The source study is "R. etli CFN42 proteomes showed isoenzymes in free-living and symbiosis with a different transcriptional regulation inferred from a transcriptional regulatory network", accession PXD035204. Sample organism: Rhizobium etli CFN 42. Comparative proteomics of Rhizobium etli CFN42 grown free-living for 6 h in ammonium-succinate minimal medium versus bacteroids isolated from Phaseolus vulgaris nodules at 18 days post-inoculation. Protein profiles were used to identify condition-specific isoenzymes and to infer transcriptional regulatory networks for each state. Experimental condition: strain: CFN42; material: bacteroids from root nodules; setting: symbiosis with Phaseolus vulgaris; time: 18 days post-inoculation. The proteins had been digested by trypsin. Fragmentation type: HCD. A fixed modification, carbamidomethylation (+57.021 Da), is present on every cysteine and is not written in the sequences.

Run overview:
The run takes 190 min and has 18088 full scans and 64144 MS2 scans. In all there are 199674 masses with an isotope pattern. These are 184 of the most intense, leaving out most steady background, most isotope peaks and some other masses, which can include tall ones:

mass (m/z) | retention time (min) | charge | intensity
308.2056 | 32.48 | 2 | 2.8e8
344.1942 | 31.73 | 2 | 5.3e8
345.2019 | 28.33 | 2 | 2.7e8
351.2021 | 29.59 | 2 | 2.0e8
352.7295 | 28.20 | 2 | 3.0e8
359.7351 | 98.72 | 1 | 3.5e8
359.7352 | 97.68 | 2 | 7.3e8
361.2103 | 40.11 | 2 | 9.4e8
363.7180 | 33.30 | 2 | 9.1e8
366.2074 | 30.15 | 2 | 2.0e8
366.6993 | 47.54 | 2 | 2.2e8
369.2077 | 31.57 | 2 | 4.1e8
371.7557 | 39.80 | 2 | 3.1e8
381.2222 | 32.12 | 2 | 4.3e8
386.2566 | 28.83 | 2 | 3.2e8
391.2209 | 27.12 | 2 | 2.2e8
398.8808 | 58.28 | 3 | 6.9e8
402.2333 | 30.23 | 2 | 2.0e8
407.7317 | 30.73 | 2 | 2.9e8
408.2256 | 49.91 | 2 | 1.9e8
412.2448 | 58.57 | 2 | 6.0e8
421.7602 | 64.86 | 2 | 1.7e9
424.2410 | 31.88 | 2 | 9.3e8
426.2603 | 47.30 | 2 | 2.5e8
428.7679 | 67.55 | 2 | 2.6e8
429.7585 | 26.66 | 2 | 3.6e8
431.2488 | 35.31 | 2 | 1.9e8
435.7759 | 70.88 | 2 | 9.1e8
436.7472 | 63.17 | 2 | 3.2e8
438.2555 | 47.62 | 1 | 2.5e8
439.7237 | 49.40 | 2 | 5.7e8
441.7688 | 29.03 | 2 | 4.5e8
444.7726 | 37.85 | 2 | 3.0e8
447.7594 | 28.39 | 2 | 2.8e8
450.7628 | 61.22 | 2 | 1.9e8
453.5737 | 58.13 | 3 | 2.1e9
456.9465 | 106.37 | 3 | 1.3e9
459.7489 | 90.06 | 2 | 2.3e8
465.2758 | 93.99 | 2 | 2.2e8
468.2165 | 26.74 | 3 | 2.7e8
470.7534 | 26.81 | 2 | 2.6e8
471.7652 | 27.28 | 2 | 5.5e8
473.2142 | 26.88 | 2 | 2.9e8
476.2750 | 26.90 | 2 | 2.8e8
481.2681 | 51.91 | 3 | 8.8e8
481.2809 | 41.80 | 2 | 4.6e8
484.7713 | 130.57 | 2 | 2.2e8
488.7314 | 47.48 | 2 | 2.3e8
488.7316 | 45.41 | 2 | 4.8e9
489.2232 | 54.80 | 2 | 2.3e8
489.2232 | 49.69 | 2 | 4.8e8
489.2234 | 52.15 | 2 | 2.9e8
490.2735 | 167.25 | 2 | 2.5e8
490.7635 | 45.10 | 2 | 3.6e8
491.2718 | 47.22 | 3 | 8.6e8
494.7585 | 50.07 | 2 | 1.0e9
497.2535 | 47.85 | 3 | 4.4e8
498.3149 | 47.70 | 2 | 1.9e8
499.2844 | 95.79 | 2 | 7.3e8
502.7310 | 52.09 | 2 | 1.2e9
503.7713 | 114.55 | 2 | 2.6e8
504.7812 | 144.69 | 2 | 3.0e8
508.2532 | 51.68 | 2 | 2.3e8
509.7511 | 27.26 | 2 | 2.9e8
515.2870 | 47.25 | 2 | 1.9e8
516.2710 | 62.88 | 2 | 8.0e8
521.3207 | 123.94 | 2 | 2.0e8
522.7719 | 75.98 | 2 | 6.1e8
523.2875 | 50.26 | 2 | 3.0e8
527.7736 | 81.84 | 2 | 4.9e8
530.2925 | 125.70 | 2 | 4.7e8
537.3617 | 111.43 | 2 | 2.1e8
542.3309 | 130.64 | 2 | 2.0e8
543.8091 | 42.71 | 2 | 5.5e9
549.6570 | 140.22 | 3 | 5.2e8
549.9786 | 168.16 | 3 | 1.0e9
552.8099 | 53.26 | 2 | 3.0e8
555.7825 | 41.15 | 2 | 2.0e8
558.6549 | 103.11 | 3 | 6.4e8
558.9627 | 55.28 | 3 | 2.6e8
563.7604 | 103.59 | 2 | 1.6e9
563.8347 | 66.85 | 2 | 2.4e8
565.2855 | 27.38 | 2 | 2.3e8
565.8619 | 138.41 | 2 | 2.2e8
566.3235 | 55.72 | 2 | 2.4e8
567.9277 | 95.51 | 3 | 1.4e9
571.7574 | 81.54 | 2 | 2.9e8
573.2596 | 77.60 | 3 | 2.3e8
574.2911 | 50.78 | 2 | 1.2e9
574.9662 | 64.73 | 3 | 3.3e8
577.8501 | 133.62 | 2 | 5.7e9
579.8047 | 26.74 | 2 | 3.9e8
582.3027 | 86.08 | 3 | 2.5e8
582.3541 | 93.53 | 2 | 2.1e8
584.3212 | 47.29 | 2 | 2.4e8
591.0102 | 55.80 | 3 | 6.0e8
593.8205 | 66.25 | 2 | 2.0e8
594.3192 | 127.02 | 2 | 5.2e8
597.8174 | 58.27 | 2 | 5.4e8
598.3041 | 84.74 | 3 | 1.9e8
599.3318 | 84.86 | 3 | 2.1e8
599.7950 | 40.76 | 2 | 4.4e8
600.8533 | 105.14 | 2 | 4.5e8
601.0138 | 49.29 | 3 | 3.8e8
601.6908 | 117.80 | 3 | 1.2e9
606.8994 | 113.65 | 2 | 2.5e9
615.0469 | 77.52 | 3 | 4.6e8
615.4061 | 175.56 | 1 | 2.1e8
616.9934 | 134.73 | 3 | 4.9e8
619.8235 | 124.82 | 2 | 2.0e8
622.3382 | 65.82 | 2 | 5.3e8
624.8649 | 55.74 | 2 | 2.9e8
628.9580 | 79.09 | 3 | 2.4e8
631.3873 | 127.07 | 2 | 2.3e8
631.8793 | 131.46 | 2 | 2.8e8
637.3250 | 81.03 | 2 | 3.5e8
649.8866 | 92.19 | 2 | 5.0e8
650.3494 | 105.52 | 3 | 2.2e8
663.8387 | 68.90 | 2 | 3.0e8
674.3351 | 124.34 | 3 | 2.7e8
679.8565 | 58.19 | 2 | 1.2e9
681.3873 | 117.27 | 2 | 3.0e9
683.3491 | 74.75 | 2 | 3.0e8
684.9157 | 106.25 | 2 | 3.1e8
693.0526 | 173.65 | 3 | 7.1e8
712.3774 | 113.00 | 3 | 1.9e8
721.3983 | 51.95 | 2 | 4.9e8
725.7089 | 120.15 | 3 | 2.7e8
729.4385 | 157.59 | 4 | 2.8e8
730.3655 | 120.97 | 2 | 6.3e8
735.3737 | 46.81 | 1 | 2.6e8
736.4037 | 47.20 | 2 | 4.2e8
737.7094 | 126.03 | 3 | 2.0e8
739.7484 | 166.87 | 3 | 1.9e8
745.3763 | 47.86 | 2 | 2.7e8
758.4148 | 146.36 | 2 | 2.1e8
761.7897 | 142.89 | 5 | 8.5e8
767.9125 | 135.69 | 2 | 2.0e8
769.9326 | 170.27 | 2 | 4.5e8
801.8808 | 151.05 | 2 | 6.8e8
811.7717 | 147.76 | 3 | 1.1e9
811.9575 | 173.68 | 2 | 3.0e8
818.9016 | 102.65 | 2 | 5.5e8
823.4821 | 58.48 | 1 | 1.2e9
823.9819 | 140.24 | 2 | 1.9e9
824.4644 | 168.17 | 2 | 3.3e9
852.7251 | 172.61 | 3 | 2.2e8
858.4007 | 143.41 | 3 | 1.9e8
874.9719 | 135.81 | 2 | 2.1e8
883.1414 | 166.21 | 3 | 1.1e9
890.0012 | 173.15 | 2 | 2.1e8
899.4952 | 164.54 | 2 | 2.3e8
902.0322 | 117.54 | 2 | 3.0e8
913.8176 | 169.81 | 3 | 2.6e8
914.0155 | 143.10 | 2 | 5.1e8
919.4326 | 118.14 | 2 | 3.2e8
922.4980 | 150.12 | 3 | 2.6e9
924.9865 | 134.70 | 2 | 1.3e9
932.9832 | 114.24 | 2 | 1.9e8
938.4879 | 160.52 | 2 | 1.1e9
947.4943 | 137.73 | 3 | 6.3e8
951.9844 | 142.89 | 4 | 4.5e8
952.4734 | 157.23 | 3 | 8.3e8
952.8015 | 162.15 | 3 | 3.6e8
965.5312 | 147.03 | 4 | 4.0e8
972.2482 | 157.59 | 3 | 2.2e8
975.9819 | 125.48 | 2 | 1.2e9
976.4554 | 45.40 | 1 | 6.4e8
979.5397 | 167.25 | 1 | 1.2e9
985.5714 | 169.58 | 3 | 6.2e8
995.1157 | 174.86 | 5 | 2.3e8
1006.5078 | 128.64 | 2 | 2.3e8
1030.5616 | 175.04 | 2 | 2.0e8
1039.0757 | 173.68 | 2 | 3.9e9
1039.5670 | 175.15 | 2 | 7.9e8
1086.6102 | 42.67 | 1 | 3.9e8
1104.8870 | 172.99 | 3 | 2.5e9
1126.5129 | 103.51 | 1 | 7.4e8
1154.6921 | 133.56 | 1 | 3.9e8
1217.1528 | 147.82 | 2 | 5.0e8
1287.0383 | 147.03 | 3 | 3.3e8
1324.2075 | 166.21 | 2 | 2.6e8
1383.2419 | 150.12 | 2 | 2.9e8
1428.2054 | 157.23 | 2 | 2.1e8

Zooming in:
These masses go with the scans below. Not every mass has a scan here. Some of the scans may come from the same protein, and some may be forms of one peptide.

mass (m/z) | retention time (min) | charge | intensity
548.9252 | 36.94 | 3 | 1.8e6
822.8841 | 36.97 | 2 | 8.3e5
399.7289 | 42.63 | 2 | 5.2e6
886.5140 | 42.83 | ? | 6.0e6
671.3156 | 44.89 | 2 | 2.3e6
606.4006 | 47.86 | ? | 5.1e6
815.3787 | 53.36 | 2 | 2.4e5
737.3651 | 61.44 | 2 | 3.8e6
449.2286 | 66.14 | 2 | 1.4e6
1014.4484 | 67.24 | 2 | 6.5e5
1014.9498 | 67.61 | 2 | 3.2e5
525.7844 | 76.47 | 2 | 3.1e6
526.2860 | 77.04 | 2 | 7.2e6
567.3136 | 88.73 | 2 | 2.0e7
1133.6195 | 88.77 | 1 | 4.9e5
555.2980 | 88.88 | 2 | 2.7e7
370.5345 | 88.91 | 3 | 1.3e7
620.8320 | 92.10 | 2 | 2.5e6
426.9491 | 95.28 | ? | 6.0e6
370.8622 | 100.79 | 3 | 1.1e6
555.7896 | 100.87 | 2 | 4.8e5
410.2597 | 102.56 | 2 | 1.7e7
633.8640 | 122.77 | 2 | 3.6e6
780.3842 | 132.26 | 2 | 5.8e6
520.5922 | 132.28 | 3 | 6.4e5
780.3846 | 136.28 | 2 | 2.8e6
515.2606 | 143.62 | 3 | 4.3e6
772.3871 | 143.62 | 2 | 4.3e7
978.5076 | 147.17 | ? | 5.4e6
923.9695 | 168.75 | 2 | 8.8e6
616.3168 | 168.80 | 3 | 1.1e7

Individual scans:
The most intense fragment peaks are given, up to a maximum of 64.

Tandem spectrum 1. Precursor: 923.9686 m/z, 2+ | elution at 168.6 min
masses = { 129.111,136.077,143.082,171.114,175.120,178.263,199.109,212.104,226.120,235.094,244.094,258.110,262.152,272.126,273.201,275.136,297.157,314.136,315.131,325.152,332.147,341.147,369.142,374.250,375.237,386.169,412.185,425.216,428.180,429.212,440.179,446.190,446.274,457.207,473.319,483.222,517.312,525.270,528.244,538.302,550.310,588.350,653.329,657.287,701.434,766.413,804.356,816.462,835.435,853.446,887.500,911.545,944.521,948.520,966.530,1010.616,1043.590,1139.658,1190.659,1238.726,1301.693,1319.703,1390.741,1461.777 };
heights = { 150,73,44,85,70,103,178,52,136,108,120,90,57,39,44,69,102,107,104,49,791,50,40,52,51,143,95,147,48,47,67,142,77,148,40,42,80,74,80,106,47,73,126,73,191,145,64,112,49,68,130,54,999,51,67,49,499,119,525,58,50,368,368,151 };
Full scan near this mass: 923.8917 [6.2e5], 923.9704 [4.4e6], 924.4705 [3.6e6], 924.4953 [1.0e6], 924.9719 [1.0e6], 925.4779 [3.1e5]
Peak identities: b2 = 143.082 | y1 = 175.120 | int. DQ = 244.094 | b3 = 258.110 | y2 = 262.152 | int. AAE = 272.126 | int. ADQ = 315.131 | b4-NH3 = 369.142 | y3 = 375.237 | b4 = 386.169 | a5 = 429.212 | b5-NH3 = 440.179 | y4 = 446.274 | b5 = 457.207 | y5 = 517.312 | b6 = 528.244 | y6 = 588.350 | b7 = 657.287 | y7 = 701.434 | b8 = 804.356 | y8 = 816.462 | y9 = 887.500 | y10 = 944.521 | y11 = 1043.590 | y12 = 1190.659 | y13-H2O = 1301.693 | y13 = 1319.703 | y14 = 1390.741 | y15 = 1461.777
Assignment: AADQAAEFVGADLAAALSR
Match confidence: 0.99
Source protein: Hypothetical conserved protein (RHE_CH04117, Q2K2S6)

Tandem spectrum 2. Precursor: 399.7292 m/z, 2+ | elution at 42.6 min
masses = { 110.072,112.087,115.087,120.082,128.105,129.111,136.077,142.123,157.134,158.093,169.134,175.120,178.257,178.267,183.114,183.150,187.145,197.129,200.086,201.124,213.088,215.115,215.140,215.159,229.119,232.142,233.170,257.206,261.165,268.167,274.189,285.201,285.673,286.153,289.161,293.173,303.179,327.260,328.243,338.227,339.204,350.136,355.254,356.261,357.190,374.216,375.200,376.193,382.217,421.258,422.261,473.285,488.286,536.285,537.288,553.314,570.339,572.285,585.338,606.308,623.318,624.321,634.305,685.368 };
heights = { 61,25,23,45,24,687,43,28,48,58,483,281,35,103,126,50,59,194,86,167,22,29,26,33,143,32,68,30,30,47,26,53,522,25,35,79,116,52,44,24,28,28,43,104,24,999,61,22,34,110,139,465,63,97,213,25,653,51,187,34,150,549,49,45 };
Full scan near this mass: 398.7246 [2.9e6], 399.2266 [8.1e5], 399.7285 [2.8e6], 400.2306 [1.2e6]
Peak identities: immonium R-NH3 = 112.087 | y1-NH3 = 158.093 | int. PV-CO = 169.134 | y1 = 175.120 | int. PV = 197.129 | a2 = 201.124 | int. DP = 213.088 | y2-NH3 = 215.115 | b2 = 229.119 | y2 = 232.142 | int. PVA = 268.167 | y6^2+ = 285.673 | y3-NH3 = 286.153 | y3 = 303.179 | int. PVAA = 339.204 | y4-NH3 = 357.190 | y4 = 374.216 | y5 = 473.285 | y6-NH3 = 553.314 | y6 = 570.339 | y7 = 685.368
Assignment: LDPVAAGR
Match confidence: 0.99
Source protein: Glutamate synthase large subunit 2 protein (glxD, Q2JZV2)

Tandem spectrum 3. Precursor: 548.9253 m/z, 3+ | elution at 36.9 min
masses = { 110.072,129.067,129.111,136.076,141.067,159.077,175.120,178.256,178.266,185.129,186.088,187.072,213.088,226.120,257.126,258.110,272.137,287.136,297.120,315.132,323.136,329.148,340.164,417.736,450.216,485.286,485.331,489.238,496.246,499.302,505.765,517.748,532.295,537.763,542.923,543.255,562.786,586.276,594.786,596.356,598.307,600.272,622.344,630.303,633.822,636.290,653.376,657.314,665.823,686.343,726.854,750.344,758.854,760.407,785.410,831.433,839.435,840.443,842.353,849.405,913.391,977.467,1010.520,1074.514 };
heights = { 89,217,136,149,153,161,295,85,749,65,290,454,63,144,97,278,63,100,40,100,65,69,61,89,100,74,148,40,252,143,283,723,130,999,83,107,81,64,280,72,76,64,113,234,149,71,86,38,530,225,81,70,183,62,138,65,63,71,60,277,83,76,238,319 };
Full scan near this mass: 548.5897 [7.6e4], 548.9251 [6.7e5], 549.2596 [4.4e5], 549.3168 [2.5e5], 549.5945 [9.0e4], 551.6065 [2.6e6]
Peak identities: immonium H = 110.072 | b2 = 129.067 | immonium Y = 136.076 | int. GE-CO = 159.077 | y1 = 175.120 | b3 = 186.088 | int. GE = 187.072 | int. PQ = 226.120 | int. AAN = 257.126 | int. AGE = 258.110 | a4 = 287.136 | b4-H2O = 297.120 | b4 = 315.132 | int. AGEA = 329.148 | int. NPQ = 340.164 | y3 = 450.216 | y4-CH4SO = 485.286 | y7^2+ = 489.238 | y8-CH4SO^2+ = 505.765 | y8^2+ = 537.763 | parent-H2O^3+ = 542.923 | parent-NH3^3+ = 543.255 | y9-CH4SO^2+ = 562.786 | y9-NH3^2+ = 586.276 | y9^2+ = 594.786 | y10-CH4SO^2+ = 598.307 | y5-CH4SO = 622.344 | y10^2+ = 630.303 | y11-CH4SO^2+ = 633.822 | y11-NH3^2+ = 657.314 | y11^2+ = 665.823 | y5 = 686.343 | y13-CH4SO^2+ = 726.854 | y13-NH3^2+ = 750.344 | y13^2+ = 758.854 | y6-CH4SO = 785.410 | y6 = 849.405 | y7 = 977.467 | y8-CH4SO = 1010.520 | y8 = 1074.514
Assignment: GAGEAANPQYHVQM[Oxidation]R
Match confidence: 0.99
Source protein: Hypothetical conserved protein (RHE_CH04117, Q2K2S6)

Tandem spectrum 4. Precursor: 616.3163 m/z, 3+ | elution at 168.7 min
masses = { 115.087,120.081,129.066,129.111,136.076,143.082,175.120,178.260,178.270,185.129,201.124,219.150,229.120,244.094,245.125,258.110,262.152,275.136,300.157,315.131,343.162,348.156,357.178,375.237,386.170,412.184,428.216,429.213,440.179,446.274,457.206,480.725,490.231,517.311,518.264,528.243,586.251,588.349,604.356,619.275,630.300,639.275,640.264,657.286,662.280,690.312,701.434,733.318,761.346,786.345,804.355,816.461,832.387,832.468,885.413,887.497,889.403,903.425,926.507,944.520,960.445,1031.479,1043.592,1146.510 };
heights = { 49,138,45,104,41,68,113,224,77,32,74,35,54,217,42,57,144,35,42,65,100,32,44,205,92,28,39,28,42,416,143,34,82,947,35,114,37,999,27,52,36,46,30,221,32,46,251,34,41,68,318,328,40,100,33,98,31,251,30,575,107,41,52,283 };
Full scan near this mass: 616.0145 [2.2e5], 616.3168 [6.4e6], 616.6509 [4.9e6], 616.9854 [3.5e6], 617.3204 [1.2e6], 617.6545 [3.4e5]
The same neutral mass as scan 1, in a different charge state and at about the same time. Shared peaks include that scan's y4, y5, y6, y7, y8, y9, y10 and y11.
Peak identities: a2 = 115.087 | immonium F = 120.081 | int. GA = 129.066 | b2 = 143.082 | y1 = 175.120 | int. LA = 185.129 | int. LS = 201.124 | int. DL = 229.120 | int. DQ = 244.094 | y2-NH3 = 245.125 | b3 = 258.110 | y2 = 262.152 | int. ADL = 300.157 | int. ADQ = 315.131 | int. VGAD = 343.162 | int. AEF = 348.156 | int. GADL = 357.178 | y3 = 375.237 | b4 = 386.170 | a5 = 429.213 | b5-NH3 = 440.179 | y4 = 446.274 | b5 = 457.206 | y5 = 517.311 | b6 = 528.243 | y6 = 588.349 | b7-H2O = 639.275 | b7-NH3 = 640.264 | b7 = 657.286 | y7 = 701.434 | b8-H2O = 786.345 | b8 = 804.355 | y8 = 816.461 | b9-H2O = 885.413 | y9 = 887.497 | b9 = 903.425 | y10-H2O = 926.507 | y10 = 944.520 | b10 = 960.445 | b11 = 1031.479 | y11 = 1043.592 | b12 = 1146.510
Assignment: AADQAAEFVGADLAAALSR
Match confidence: 0.99
Source protein: Hypothetical conserved protein (RHE_CH04117, Q2K2S6)

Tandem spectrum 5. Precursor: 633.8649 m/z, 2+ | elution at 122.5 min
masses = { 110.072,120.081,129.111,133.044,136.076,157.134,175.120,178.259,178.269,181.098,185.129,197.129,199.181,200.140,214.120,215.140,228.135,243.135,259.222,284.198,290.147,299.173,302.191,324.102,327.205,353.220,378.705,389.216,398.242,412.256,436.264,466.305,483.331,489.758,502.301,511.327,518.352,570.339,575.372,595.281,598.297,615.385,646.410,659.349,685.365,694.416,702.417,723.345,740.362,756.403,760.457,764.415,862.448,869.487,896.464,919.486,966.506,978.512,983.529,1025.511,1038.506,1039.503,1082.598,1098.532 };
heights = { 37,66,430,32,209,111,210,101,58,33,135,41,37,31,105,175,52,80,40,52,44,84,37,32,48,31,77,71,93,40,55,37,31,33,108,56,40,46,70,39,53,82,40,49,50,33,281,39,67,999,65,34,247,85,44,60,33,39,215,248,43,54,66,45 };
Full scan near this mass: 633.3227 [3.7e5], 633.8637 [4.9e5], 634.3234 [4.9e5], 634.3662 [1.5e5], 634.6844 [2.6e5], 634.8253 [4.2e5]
Peak identities: a2 = 157.134 | y1 = 175.120 | b2 = 185.129 | b3 = 284.198 | int. LVN = 327.205 | y7^2+ = 378.705 | b4 = 398.242 | a5 = 483.331 | b5 = 511.327 | y6 = 659.349 | y7 = 756.403 | y8 = 869.487 | y9-NH3 = 966.506 | y9 = 983.529 | y10 = 1082.598
Assignment: ALVNLPGIENAR
Match confidence: 0.99
Source protein: Amidophosphoribosyl transferase protein (glxB, Q2JZV5)
Looks chimeric with: ELYCSLLVDR [z=2] - b2 = 243.135 | y2 = 290.147 | y3 = 389.216 | y4 = 502.301 | y5 = 615.385 | y6 = 702.417 | y7 = 862.448 | y8 = 1025.511

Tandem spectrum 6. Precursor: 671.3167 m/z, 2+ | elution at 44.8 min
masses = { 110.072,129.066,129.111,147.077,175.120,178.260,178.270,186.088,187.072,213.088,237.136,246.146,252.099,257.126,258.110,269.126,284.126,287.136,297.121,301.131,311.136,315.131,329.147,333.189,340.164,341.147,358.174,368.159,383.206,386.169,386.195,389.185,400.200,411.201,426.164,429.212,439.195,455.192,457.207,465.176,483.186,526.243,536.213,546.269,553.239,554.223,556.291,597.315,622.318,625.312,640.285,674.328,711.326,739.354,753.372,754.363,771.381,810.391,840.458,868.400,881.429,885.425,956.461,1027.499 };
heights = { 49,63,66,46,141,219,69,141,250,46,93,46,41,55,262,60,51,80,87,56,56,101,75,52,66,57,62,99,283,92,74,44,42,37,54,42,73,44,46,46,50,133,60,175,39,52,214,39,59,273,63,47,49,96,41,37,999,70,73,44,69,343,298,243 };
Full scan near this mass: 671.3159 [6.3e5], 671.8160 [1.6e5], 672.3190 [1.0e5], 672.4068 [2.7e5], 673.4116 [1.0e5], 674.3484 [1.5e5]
Relative to scan 3, this peptide measures about 303.14 Da lighter. Recurring here: scan 3's b2, b3 and b4. Moved by the same mass: scan 3's y3 to 147.077 (y1 here), y5 to 383.206 (y3 here), y6 to 546.269 (y4 here), y7 to 674.328 (y5 here), y8 to 771.381 (y6 here).
Peak identities: immonium H = 110.072 | b2 = 129.066 | y1 = 147.077 | b3 = 186.088 | int. GE = 187.072 | int. HV = 237.136 | y2 = 246.146 | int. AAN = 257.126 | int. AGE = 258.110 | a4 = 287.136 | b4-H2O = 297.121 | int. YH = 301.131 | b4 = 315.131 | int. AGEA = 329.147 | int. NPQ = 340.164 | a5 = 358.174 | b5-H2O = 368.159 | y3 = 383.206 | b5 = 386.169 | y6^2+ = 386.195 | int. PQY = 389.185 | int. YHV = 400.200 | int. ANPQ = 411.201 | a6 = 429.212 | b6-H2O = 439.195 | b6 = 457.207 | int. PQYH = 526.243 | y4 = 546.269 | b7-H2O = 553.239 | b7-NH3 = 554.223 | int. PQYHV = 625.312 | y5 = 674.328 | y6 = 771.381 | y7-NH3 = 868.400 | y7 = 885.425 | y8 = 956.461 | y9 = 1027.499
Assignment: GAGEAANPQYHVQ
Match confidence: 0.99
Source protein: Hypothetical conserved protein (RHE_CH04117, Q2K2S6)

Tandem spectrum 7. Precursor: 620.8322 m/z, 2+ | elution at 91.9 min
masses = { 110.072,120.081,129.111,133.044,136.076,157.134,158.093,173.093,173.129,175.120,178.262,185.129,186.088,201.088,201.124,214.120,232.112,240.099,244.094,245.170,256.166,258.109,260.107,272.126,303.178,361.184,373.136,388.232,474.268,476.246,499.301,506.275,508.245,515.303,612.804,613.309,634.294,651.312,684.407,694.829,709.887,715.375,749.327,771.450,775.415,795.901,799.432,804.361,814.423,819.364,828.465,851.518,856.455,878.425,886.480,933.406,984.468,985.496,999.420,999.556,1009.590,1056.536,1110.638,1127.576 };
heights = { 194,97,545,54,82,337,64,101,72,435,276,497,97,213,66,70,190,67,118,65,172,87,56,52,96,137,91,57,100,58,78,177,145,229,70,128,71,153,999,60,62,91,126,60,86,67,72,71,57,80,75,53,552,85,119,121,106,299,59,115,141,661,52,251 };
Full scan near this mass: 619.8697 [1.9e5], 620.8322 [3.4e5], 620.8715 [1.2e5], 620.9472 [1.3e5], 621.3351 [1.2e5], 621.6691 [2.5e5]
Peak identities: a2 = 157.134 | y1-NH3 = 158.093 | int. AE-CO = 173.093 | y1 = 175.120 | b2 = 185.129 | int. AE = 201.088 | int. AEG-H2O = 240.099 | b3 = 256.166 | int. AEG = 258.109 | int. AAE = 272.126 | y3 = 361.184 | int. AEGD = 373.136 | y4 = 474.268 | y6 = 684.407 | y7 = 799.432 | y8 = 856.455 | y9 = 985.496 | y10 = 1056.536 | y11 = 1127.576
Assignment: IAAEGDPLLADR
Match confidence: 0.99
Source protein: Probable phosphoglycolate phosphatase protein (RHE_CH00845, Q2KBY0)

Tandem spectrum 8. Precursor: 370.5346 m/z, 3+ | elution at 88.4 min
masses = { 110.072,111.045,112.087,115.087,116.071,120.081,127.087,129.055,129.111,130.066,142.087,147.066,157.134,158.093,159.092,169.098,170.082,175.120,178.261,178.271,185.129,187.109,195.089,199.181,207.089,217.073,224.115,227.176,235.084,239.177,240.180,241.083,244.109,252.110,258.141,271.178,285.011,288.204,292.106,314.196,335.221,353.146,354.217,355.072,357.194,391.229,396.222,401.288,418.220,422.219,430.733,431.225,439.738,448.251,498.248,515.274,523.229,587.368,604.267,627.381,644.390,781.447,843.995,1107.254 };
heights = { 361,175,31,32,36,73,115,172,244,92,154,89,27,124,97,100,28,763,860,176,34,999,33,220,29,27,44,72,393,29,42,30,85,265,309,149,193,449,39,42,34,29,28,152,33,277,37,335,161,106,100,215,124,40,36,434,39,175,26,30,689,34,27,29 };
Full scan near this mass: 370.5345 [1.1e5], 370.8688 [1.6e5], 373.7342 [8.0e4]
Peak identities: immonium H = 110.072 | immonium R-NH3 = 112.087 | y1-NH3 = 158.093 | immonium W = 159.092 | y1 = 175.120 | a2 = 187.109 | int. HG = 195.089 | int. LL-CO = 199.181 | int. NH-CO = 224.115 | int. LL = 227.176 | int. GW = 244.109 | int. NH = 252.110 | y2-NH3 = 271.178 | y2 = 288.204 | int. GWL = 357.194 | y6^2+ = 391.229 | y3 = 401.288 | y7-NH3^2+ = 439.738 | y7^2+ = 448.251 | b5 = 523.229 | y4 = 587.368 | y5 = 644.390 | y6 = 781.447
Assignment: DVNHGWLLR
Match confidence: 0.99
Source protein: Cytochrome b (fbcB, Q2K5T2)

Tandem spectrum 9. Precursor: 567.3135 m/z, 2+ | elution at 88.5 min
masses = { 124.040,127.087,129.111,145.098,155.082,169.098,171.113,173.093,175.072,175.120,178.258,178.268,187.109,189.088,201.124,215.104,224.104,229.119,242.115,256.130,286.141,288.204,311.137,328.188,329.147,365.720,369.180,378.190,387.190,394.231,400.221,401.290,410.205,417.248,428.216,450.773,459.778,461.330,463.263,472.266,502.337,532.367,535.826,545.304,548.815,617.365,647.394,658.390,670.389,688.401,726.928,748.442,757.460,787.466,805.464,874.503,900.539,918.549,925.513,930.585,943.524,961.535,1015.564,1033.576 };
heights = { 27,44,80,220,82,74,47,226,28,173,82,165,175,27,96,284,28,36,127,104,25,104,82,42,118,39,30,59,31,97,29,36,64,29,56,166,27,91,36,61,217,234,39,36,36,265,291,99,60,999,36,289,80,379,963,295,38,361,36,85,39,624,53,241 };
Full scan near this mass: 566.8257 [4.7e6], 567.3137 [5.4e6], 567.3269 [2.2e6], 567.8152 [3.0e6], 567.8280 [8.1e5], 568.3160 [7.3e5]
Peak identities: a2 = 145.098 | b2-H2O = 155.082 | int. SV-H2O = 169.098 | int. VA = 171.113 | b2 = 173.093 | int. SS = 175.072 | y1 = 175.120 | int. SV = 187.109 | int. TS = 189.088 | b3-H2O = 242.115 | int. VAD = 286.141 | y2 = 288.204 | b4-H2O = 329.147 | int. VADT = 387.190 | y3 = 401.290 | b5-H2O = 428.216 | y9-H2O^2+ = 472.266 | y4 = 502.337 | y5 = 617.365 | y6-H2O = 670.389 | y6 = 688.401 | y7 = 787.466 | y8 = 874.503 | y9-H2O = 943.524 | y9 = 961.535
Assignment: ATSSVADTLLR
Match confidence: 0.99
Source protein: Hypothetical conserved protein (RHE_CH04117, Q2K2S6)

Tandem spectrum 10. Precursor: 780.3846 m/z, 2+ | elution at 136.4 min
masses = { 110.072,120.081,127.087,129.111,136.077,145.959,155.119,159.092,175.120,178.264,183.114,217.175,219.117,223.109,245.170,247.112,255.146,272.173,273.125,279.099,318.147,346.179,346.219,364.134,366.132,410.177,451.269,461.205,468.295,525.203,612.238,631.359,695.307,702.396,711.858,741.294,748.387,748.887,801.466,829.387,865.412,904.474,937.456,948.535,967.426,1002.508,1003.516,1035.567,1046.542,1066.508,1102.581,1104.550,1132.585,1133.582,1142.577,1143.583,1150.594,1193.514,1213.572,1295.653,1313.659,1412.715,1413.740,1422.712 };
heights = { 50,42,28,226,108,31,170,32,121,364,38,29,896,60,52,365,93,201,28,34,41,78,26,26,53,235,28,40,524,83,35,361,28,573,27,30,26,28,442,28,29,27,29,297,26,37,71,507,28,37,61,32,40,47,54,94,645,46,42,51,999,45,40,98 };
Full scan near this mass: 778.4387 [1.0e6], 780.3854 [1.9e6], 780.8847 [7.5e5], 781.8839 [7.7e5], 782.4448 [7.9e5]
Peak identities: immonium F = 120.081 | immonium Y = 136.077 | y1 = 175.120 | b2-CH4SO = 183.114 | a2 = 219.117 | b2 = 247.112 | y2-NH3 = 255.146 | y2 = 272.173 | int. YD = 279.099 | b3-CH4SO = 346.179 | int. YDS = 366.132 | b3 = 410.177 | y4-NH3 = 451.269 | b4-CH4SO = 461.205 | y4 = 468.295 | b4 = 525.203 | b5 = 612.238 | y5 = 631.359 | b6-CH4SO = 695.307 | y6 = 702.396 | b6-H2O = 741.294 | parent-CH4SO^2+ = 748.387 | parent-CH4SO^2+ isotope = 748.887 | y7 = 801.466 | b8-CH4SO = 865.412 | y8 = 948.535 | y9 = 1035.567 | y10-H2O = 1132.585 | y10-H2O isotope = 1133.582 | y10 = 1150.594 | y11-H2O = 1295.653 | y11 = 1313.659 | y12 = 1412.715
Assignment: M[Oxidation]VYDSFVAYPVPR
Match confidence: 0.99
Source protein: Cytochrome b (fbcB, Q2K5T2)

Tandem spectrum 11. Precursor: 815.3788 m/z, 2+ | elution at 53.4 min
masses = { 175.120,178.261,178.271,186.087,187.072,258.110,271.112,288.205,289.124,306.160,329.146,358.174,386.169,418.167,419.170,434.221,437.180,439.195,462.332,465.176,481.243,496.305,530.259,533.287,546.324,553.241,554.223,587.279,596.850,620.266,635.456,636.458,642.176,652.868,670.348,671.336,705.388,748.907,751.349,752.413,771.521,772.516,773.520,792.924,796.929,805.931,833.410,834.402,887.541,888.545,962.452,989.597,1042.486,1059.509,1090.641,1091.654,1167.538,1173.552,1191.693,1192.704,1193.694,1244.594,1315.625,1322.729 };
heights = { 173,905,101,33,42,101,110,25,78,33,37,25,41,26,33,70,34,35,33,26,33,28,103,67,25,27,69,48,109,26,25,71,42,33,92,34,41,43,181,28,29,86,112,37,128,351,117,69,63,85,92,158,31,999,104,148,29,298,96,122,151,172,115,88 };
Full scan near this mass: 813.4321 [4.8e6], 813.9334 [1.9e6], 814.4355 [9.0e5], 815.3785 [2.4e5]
Compared with scan 3, this peptide measures about 15.01 Da lighter. The peaks in common include that scan's b3 and y1. Shifted by that mass, divided by the ion's charge: scan 3's y7 to 962.452, y8 to 1059.509, y8^2+ to 530.259, y9^2+ to 587.279, y13^2+ to 751.349.
Peak identities: y1 = 175.120 | b3 = 186.087 | int. GE = 187.072 | int. AGE = 258.110 | y2 = 306.160 | int. AGEA = 329.146 | a5 = 358.174 | b5 = 386.169 | y3 = 434.221 | b6-H2O = 439.195 | y8^2+ = 530.259 | y4 = 533.287 | b7-H2O = 553.241 | b7-NH3 = 554.223 | y9^2+ = 587.279 | y5 = 670.348 | y13^2+ = 751.349 | y6 = 833.410 | y7 = 962.452 | y8-NH3 = 1042.486 | y8 = 1059.509 | y9 = 1173.552 | y10 = 1244.594 | y11 = 1315.625
Assignment: GAGEAANPQ[Deamidated]YHVQMR
Match confidence: 0.98
Source protein: Hypothetical conserved protein (RHE_CH04117, Q2K2S6)

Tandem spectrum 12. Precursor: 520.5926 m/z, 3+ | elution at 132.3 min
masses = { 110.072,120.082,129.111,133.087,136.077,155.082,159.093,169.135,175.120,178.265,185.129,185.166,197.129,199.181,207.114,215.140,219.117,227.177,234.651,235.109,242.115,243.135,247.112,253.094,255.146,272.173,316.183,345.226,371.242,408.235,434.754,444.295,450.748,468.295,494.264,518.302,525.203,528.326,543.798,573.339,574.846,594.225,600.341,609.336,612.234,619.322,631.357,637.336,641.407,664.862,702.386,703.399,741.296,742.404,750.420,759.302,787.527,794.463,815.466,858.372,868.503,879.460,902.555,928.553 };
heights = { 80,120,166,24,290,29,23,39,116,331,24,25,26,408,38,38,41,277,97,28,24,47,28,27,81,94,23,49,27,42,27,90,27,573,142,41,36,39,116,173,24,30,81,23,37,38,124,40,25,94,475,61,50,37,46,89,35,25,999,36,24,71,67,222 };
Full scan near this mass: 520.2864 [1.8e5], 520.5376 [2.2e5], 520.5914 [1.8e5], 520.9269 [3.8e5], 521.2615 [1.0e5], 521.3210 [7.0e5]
The same neutral mass as scan 10, at another charge, but 4 min earlier. Recurring here: that scan's b2, b4, b5, y1, y2, y4 and y5.
Peak identities: immonium F = 120.082 | immonium Y = 136.077 | y1 = 175.120 | a2 = 219.117 | y4^2+ = 234.651 | b2 = 247.112 | y2-NH3 = 255.146 | y2 = 272.173 | y5^2+ = 316.183 | y3 = 371.242 | y4 = 468.295 | b4 = 525.203 | b5-H2O = 594.225 | b5 = 612.234 | y5 = 631.357 | b6-H2O = 741.296 | b6 = 759.302 | b7 = 858.372
Assignment: M[Oxidation]VYDSFVAYPVPR
Match confidence: 0.99
Source protein: Cytochrome b (fbcB, Q2K5T2)
Looks chimeric with: ILLEEVGLR [z=2] - b2 = 227.177 | y3 = 345.226 | y4 = 444.295 | y5 = 573.339 | y7 = 815.466 | y8 = 928.553

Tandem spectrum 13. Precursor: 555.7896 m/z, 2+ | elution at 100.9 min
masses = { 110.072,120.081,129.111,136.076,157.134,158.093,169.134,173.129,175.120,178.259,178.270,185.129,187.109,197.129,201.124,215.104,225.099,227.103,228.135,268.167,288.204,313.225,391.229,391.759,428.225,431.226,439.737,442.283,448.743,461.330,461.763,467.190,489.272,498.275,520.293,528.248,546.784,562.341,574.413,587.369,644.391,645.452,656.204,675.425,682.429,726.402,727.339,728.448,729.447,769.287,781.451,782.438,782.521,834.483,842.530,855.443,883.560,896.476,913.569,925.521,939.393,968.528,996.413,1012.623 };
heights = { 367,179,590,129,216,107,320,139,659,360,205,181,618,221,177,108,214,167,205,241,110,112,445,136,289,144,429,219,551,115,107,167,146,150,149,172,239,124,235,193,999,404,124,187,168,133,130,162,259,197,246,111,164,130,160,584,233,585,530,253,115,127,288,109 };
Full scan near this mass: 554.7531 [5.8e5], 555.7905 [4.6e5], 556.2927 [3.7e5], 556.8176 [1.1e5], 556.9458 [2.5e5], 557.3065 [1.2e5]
Relative to scan 8, the neutral mass is about 0.98 Da heavier. Recurring here: scan 8's y1, y2, y4, y5, y6 and y6^2+. Moved by the same mass, divided by the ion's charge: scan 8's y7^2+ to 448.743.
Peak identities: immonium H = 110.072 | y1-NH3 = 158.093 | y1 = 175.120 | a2 = 187.109 | b2 = 215.104 | y2 = 288.204 | y6^2+ = 391.229 | y7^2+ = 448.743 | b4 = 467.190 | y8^2+ = 498.275 | parent-H2O^2+ = 546.784 | y4 = 587.369 | y5 = 644.391 | y6 = 781.451 | y7 = 896.476
Assignment: DVN[Deamidated]HGWLLR
Match confidence: 0.99
Source protein: Cytochrome b (fbcB, Q2K5T2)

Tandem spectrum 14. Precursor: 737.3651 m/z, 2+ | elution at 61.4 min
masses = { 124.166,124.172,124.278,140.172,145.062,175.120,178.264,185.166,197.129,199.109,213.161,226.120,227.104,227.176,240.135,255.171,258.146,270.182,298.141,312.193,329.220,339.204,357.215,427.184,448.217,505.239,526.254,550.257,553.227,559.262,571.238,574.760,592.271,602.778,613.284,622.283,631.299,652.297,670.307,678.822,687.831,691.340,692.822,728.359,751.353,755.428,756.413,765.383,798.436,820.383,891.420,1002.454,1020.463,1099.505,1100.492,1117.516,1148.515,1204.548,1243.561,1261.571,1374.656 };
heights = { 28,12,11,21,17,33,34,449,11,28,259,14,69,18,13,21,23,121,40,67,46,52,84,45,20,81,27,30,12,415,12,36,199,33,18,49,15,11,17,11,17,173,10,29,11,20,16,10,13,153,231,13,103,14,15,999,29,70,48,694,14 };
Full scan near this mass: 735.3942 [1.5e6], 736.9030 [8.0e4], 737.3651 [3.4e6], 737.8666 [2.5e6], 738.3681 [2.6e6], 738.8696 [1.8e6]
Peak identities: int. GS = 145.062 | y1 = 175.120 | a2 = 185.166 | int. PE-CO = 199.109 | b2 = 213.161 | int. PE = 227.104 | int. IGS-H2O = 240.135 | int. IGS = 258.146 | b3 = 270.182 | int. PEA = 298.141 | a4 = 329.220 | b4-H2O = 339.204 | b4 = 357.215 | int. PEAE = 427.184 | y4 = 448.217 | y5 = 505.239 | int. PEAEV = 526.254 | y11-H2O^2+ = 550.257 | y11^2+ = 559.262 | y6 = 592.271 | y12^2+ = 602.778 | int. PEAEVS = 613.284 | y13-H2O^2+ = 622.283 | y14-H2O^2+ = 678.822 | y14^2+ = 687.831 | y7 = 691.340 | parent-H2O^2+ = 728.359 | b8-H2O = 765.383 | y8 = 820.383 | y9 = 891.420 | y10-H2O = 1002.454 | y10 = 1020.463 | y11-H2O = 1099.505 | y11-NH3 = 1100.492 | y11 = 1117.516 | y12 = 1204.548 | y13-H2O = 1243.561 | y13 = 1261.571 | y14 = 1374.656
Assignment: VIGSPEAEVSGGSER
Match confidence: 0.99
Source protein: Signal peptide protein (RHE_CH03463, Q2K4L7)

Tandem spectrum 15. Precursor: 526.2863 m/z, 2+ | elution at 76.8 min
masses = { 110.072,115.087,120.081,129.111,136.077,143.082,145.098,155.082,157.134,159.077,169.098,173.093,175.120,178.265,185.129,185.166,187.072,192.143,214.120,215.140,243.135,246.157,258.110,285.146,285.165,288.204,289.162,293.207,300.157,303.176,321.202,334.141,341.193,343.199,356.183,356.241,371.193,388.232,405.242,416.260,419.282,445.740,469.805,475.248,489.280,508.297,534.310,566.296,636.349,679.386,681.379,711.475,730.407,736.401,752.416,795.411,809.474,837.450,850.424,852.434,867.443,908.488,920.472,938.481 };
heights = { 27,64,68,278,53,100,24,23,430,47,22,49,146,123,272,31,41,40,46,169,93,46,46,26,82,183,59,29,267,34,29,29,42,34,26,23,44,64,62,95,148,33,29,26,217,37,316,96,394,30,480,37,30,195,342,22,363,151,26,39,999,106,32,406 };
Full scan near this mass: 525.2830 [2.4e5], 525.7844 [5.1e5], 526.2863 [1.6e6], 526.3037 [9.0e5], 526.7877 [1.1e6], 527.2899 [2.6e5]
Peak identities: a2 = 115.087 | immonium Y = 136.077 | b2 = 143.082 | y1 = 175.120 | b3 = 214.120 | y2 = 288.204 | y8-H2O^2+ = 445.740 | y4 = 566.296 | y5 = 679.386 | y6 = 736.401 | y7 = 837.450 | y8 = 908.488
Assignment: AAATGIYDIR via the M+1 peak
Match confidence: 0.99
Source protein: Glutamate synthase large subunit 2 protein (glxD, Q2JZV2)

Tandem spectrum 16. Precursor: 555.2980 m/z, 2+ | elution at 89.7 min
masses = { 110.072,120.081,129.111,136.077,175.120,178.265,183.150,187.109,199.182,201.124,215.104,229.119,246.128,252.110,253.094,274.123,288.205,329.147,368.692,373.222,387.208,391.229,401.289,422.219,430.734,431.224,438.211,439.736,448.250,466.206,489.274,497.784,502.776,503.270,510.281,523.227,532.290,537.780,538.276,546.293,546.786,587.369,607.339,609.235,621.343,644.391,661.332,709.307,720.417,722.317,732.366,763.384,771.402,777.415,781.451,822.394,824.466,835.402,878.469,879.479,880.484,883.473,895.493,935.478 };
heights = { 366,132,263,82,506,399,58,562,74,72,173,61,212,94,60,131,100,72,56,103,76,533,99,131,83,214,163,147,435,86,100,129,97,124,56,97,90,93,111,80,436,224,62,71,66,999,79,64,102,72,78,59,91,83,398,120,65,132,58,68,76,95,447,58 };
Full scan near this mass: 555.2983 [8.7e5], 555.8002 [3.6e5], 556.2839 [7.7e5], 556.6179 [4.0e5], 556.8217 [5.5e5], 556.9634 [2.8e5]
Same neutral mass as scan 8, in a different charge state. Recurring here: that scan's y1, y2, y3, y4, y5, y6, y6^2+ and y7^2+.
Peak identities: immonium H = 110.072 | y1 = 175.120 | a2 = 187.109 | b2 = 215.104 | int. NH = 252.110 | y2 = 288.205 | b3 = 329.147 | y6^2+ = 391.229 | y3 = 401.289 | a4 = 438.211 | y7-NH3^2+ = 439.736 | y7^2+ = 448.250 | b4 = 466.206 | y8-NH3^2+ = 489.274 | y8^2+ = 497.784 | b5 = 523.227 | parent-H2O^2+ = 546.293 | parent-NH3^2+ = 546.786 | y4 = 587.369 | y5 = 644.391 | b6 = 709.307 | y6 = 781.451 | b7 = 822.394 | y7-NH3 = 878.469 | y7 = 895.493 | b8 = 935.478
Assignment: DVNHGWLLR
Match confidence: 0.99
Source protein: Cytochrome b (fbcB, Q2K5T2)

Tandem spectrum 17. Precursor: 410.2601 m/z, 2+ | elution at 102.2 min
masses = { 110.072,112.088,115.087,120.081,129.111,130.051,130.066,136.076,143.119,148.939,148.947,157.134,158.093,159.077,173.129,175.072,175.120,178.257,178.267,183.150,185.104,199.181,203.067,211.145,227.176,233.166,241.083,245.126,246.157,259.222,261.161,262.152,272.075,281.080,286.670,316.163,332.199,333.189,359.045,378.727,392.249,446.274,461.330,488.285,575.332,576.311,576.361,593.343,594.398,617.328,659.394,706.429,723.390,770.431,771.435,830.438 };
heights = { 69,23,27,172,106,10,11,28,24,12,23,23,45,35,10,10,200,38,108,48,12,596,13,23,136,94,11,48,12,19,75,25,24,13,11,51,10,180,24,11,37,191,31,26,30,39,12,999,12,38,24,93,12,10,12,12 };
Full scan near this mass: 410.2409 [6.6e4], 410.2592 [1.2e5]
Peak identities: immonium R-NH3 = 112.088 | immonium F = 120.081 | y1-NH3 = 158.093 | int. AS = 159.077 | y1 = 175.120 | a2 = 199.181 | b2 = 227.176 | int. IF-CO = 233.166 | y2-NH3 = 245.126 | int. IF = 261.161 | y2 = 262.152 | y3-NH3 = 316.163 | int. FLA = 332.199 | y3 = 333.189 | y4 = 446.274 | y5-H2O = 575.332 | y5-NH3 = 576.311 | y5 = 593.343 | y6 = 706.429
Assignment: LIFLASR
Match confidence: 0.90
Lower-ranked matches: LLFLASR, probability 0.10
Leucine and isoleucine cannot be told apart here.
Source protein: Hypothetical conserved protein (RHE_CH04117, Q2K2S6)

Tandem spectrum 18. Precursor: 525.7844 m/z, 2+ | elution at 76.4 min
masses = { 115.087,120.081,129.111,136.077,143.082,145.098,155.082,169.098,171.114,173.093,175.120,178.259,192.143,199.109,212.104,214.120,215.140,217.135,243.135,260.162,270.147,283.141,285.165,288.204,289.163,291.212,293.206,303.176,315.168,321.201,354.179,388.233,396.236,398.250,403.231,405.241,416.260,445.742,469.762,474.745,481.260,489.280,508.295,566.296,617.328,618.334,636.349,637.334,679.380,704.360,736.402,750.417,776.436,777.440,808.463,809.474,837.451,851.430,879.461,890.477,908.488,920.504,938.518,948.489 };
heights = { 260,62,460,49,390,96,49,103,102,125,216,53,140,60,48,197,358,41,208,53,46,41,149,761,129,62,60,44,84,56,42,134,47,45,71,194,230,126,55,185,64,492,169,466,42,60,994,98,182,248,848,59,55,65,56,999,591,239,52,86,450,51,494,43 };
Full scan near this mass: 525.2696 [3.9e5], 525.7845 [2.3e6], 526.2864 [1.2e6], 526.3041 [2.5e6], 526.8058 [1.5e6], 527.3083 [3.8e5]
Peak identities: a2 = 115.087 | immonium Y = 136.077 | b2 = 143.082 | y1 = 175.120 | b3 = 214.120 | y2 = 288.204 | b4 = 315.168 | b5-H2O = 354.179 | y3 = 403.231 | y8-H2O^2+ = 445.742 | y9-H2O^2+ = 481.260 | y4 = 566.296 | y5 = 679.380 | y6 = 736.402 | y7 = 837.451 | y8-H2O = 890.477 | y8 = 908.488
Assignment: AAATGIYDIR
Match confidence: 0.99
Source protein: Glutamate synthase large subunit 2 protein (glxD, Q2JZV2)

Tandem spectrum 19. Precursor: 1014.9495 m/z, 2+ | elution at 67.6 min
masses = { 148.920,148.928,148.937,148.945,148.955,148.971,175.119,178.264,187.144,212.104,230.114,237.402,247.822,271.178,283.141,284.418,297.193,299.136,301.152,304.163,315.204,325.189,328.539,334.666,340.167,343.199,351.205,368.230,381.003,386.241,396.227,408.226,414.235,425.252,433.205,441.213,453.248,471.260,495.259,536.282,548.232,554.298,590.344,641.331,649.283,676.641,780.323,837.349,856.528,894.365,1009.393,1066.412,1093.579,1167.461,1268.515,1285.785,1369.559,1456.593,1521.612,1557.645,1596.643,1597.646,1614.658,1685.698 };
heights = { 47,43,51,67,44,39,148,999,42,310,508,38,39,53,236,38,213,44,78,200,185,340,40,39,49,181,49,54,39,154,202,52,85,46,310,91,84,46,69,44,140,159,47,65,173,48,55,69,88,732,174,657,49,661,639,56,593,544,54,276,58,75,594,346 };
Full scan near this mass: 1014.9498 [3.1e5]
Peak identities: y1 = 175.119 | b3-H2O = 212.104 | b3 = 230.114 | y2 = 304.163 | a4 = 315.204 | b4-H2O = 325.189 | b4 = 343.199 | a5 = 386.241 | b5-H2O = 396.227 | b5 = 414.235 | y3 = 433.205 | b6-H2O = 453.248 | b6 = 471.260 | y4 = 548.232 | b7-H2O = 554.298 | b8-H2O = 641.331 | y5 = 649.283 | y6 = 780.323 | y7 = 837.349 | y8 = 894.365 | y9 = 1009.393 | y10 = 1066.412 | y11 = 1167.461 | y12 = 1268.515 | y13 = 1369.559 | y14 = 1456.593 | y15 = 1557.645 | y16-H2O = 1596.643 | y16-NH3 = 1597.646 | y16 = 1614.658 | y17 = 1685.698
Assignment: GATIAGTSTTTGDGGMTDEER via the M+1 peak
Match confidence: 0.99
Source protein: Glutamate synthase large subunit 2 protein (glxD, Q2JZV2)

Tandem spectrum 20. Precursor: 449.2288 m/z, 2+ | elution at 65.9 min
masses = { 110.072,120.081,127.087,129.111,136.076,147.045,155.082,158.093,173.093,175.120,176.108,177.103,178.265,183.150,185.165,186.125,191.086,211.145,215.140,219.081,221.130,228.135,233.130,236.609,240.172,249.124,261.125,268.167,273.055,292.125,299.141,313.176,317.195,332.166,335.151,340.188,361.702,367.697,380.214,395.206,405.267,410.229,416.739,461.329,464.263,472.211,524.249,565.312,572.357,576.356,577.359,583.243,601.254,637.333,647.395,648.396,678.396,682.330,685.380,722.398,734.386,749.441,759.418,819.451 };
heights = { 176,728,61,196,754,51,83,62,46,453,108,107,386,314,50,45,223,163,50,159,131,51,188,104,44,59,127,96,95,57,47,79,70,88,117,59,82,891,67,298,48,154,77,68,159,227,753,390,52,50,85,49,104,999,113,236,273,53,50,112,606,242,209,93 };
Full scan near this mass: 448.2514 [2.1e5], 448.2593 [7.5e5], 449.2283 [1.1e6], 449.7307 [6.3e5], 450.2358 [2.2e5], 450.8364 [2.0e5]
Peak identities: immonium Y = 136.076 | y1-NH3 = 158.093 | y1 = 175.120 | int. PL-CO = 183.150 | int. PL = 211.145 | a2 = 233.130 | b2 = 261.125 | int. PLE = 340.188 | y6^2+ = 367.697 | y3 = 395.206 | y4 = 524.249 | y5 = 637.333 | y6 = 734.386
Assignment: YPLEGYR
Match confidence: 0.99
Source protein: Glutamate synthase large subunit 2 protein (glxD, Q2JZV2)

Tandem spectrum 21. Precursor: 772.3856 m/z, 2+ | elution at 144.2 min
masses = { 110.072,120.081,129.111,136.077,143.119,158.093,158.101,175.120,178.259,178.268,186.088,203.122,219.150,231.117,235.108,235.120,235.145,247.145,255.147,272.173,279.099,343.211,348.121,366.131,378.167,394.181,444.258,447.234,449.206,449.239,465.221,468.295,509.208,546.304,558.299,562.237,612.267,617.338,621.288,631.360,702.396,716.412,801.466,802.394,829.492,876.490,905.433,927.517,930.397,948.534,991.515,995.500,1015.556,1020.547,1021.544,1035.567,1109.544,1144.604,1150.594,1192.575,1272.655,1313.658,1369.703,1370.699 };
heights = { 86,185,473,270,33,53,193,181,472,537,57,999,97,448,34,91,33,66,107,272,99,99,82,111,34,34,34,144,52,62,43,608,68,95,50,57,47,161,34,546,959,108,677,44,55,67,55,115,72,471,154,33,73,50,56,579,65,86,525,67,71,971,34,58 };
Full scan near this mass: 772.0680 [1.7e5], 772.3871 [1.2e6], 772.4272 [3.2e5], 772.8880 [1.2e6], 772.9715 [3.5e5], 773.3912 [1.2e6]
Compared with scan 10, the neutral mass is about 16.00 Da lighter. The peaks in common include that scan's y4, y5, y6, y7, y8, y9, y10 and y11. Moved by the same mass: scan 10's b2 to 231.117, b3 to 394.181, b4 to 509.208.
Peak identities: immonium F = 120.081 | immonium Y = 136.077 | y1-NH3 = 158.093 | y1 = 175.120 | a2 = 203.122 | int. FV-CO = 219.150 | b2 = 231.117 | int. SF = 235.108 | int. FV = 247.145 | y2-NH3 = 255.147 | y2 = 272.173 | int. YD = 279.099 | int. YDS-H2O = 348.121 | int. YDS = 366.131 | int. VYD = 378.167 | b3 = 394.181 | int. DSFV = 449.206 | y4 = 468.295 | b4 = 509.208 | y5 = 631.360 | y6 = 702.396 | y7 = 801.466 | y8 = 948.534 | y9 = 1035.567 | y10 = 1150.594 | y11 = 1313.658
Assignment: MVYDSFVAYPVPR
Match confidence: 0.99
Source protein: Cytochrome b (fbcB, Q2K5T2)

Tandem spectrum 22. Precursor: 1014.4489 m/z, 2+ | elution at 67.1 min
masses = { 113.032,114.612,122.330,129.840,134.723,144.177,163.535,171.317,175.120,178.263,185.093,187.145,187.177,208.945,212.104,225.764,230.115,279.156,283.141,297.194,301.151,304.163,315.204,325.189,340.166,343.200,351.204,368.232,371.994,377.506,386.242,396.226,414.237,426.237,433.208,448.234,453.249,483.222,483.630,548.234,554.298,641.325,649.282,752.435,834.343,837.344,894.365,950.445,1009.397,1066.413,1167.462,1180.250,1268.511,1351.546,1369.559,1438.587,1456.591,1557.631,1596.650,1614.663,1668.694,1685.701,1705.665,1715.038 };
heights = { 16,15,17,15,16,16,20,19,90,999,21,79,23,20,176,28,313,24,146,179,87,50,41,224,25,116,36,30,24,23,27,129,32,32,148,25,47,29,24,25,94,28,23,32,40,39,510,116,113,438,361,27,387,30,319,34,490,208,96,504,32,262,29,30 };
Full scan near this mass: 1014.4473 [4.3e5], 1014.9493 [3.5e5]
Peak identities: y1 = 175.120 | b3-H2O = 212.104 | b3 = 230.115 | y2 = 304.163 | a4 = 315.204 | b4-H2O = 325.189 | b4 = 343.200 | a5 = 386.242 | b5-H2O = 396.226 | b5 = 414.237 | y3 = 433.208 | b6-H2O = 453.249 | y4 = 548.234 | b7-H2O = 554.298 | b8-H2O = 641.325 | y5 = 649.282 | y17-H2O^2+ = 834.343 | y7 = 837.344 | y8 = 894.365 | y9 = 1009.397 | y10 = 1066.413 | y11 = 1167.462 | y12 = 1268.511 | y13-H2O = 1351.546 | y13 = 1369.559 | y14-H2O = 1438.587 | y14 = 1456.591 | y15 = 1557.631 | y16-H2O = 1596.650 | y16 = 1614.663 | y17 = 1685.701
Assignment: GATIAGTSTTTGDGGMTDEER
Match confidence: 0.99
Source protein: Glutamate synthase large subunit 2 protein (glxD, Q2JZV2)

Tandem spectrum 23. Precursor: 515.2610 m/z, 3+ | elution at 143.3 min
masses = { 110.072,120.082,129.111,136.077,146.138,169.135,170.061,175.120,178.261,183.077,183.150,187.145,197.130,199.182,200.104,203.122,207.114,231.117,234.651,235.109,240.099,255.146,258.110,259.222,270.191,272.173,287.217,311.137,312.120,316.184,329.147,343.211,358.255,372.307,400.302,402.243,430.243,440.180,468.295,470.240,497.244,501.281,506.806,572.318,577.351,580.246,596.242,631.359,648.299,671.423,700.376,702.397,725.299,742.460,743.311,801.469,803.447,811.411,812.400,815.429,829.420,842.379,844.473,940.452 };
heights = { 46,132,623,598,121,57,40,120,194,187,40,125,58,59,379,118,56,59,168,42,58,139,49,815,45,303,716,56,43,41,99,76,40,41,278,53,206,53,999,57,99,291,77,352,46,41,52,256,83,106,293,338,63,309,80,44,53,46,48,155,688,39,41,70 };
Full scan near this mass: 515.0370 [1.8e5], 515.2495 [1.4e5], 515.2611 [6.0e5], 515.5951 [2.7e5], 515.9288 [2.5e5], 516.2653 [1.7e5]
The same neutral mass as scan 21, at another charge. The peaks in common include scan 21's b2, y1, y2, y4, y5, y6 and y7.
Peak identities: immonium F = 120.082 | immonium Y = 136.077 | y1 = 175.120 | a2 = 203.122 | b2 = 231.117 | y4^2+ = 234.651 | y2-NH3 = 255.146 | y2 = 272.173 | y5^2+ = 316.184 | y4 = 468.295 | b5 = 596.242 | y5 = 631.359 | y6 = 702.397 | b6-H2O = 725.299 | b6 = 743.311 | y7 = 801.469 | b7 = 842.379
Assignment: MVYDSFVAYPVPR
Match confidence: 0.99
Source protein: Cytochrome b (fbcB, Q2K5T2)

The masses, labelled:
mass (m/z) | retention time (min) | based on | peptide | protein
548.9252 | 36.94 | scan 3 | GAGEAANPQYHVQM[Oxidation]R | Hypothetical conserved protein (Q2K2S6)
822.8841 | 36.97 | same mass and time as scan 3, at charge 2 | GAGEAANPQYHVQM[Oxidation]R | Hypothetical conserved protein (Q2K2S6)
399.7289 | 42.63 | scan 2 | LDPVAAGR | glxD
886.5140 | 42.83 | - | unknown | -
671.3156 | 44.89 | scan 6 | GAGEAANPQYHVQ | Hypothetical conserved protein (Q2K2S6)
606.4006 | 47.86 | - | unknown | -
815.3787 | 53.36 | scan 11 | GAGEAANPQ[Deamidated]YHVQMR | Hypothetical conserved protein (Q2K2S6)
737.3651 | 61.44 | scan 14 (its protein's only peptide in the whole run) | VIGSPEAEVSGGSER | Signal peptide protein (Q2K4L7) (rests on one peptide)
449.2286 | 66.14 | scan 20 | YPLEGYR | glxD
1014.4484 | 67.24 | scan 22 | GATIAGTSTTTGDGGMTDEER | glxD
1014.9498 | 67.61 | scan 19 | GATIAGTSTTTGDGGMTDEER via the M+1 peak | glxD
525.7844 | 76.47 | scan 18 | AAATGIYDIR | glxD
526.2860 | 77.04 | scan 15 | AAATGIYDIR via the M+1 peak | glxD
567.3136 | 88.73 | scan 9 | ATSSVADTLLR | Hypothetical conserved protein (Q2K2S6)
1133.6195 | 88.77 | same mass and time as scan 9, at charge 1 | ATSSVADTLLR | Hypothetical conserved protein (Q2K2S6)
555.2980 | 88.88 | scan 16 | DVNHGWLLR | fbcB
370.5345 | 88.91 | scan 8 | DVNHGWLLR | fbcB
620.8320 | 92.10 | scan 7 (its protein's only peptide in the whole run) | IAAEGDPLLADR | Probable phosphoglycolate phosphatase protein (Q2KBY0) (rests on one peptide)
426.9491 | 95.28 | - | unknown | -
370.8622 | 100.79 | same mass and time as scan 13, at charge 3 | DVN[Deamidated]HGWLLR | fbcB
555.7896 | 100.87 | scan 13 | DVN[Deamidated]HGWLLR | fbcB
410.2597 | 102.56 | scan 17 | LIFLASR | Hypothetical conserved protein (Q2K2S6)
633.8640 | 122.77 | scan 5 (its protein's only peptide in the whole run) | ALVNLPGIENAR | glxB (rests on one peptide)
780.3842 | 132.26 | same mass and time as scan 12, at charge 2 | M[Oxidation]VYDSFVAYPVPR | fbcB
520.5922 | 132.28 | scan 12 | M[Oxidation]VYDSFVAYPVPR | fbcB
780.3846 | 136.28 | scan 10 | M[Oxidation]VYDSFVAYPVPR | fbcB
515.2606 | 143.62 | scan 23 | MVYDSFVAYPVPR | fbcB
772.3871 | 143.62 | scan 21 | MVYDSFVAYPVPR | fbcB
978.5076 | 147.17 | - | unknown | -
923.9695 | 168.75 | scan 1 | AADQAAEFVGADLAAALSR | Hypothetical conserved protein (Q2K2S6)
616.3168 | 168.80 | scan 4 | AADQAAEFVGADLAAALSR | Hypothetical conserved protein (Q2K2S6)

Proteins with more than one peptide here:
- Scans 1, 3, 4, 6, 9, 11 and 17: 5 peptides of Hypothetical conserved protein (RHE_CH04117, Q2K2S6). These scans cover residues 48-80 and 139-157 of its 157 residues.
- Scans 2, 15, 18, 19, 20 and 22: 4 peptides of Glutamate synthase large subunit 2 protein (glxD, Q2JZV2). These scans cover residues 27-36, 60-66, 111-131 and 375-382 of its 442 residues.
- Scans 8, 10, 12, 13, 16, 21 and 23: 2 peptides of Cytochrome b (fbcB, Q2K5T2). These scans cover residues 26-38 and 85-93 of its 426 residues.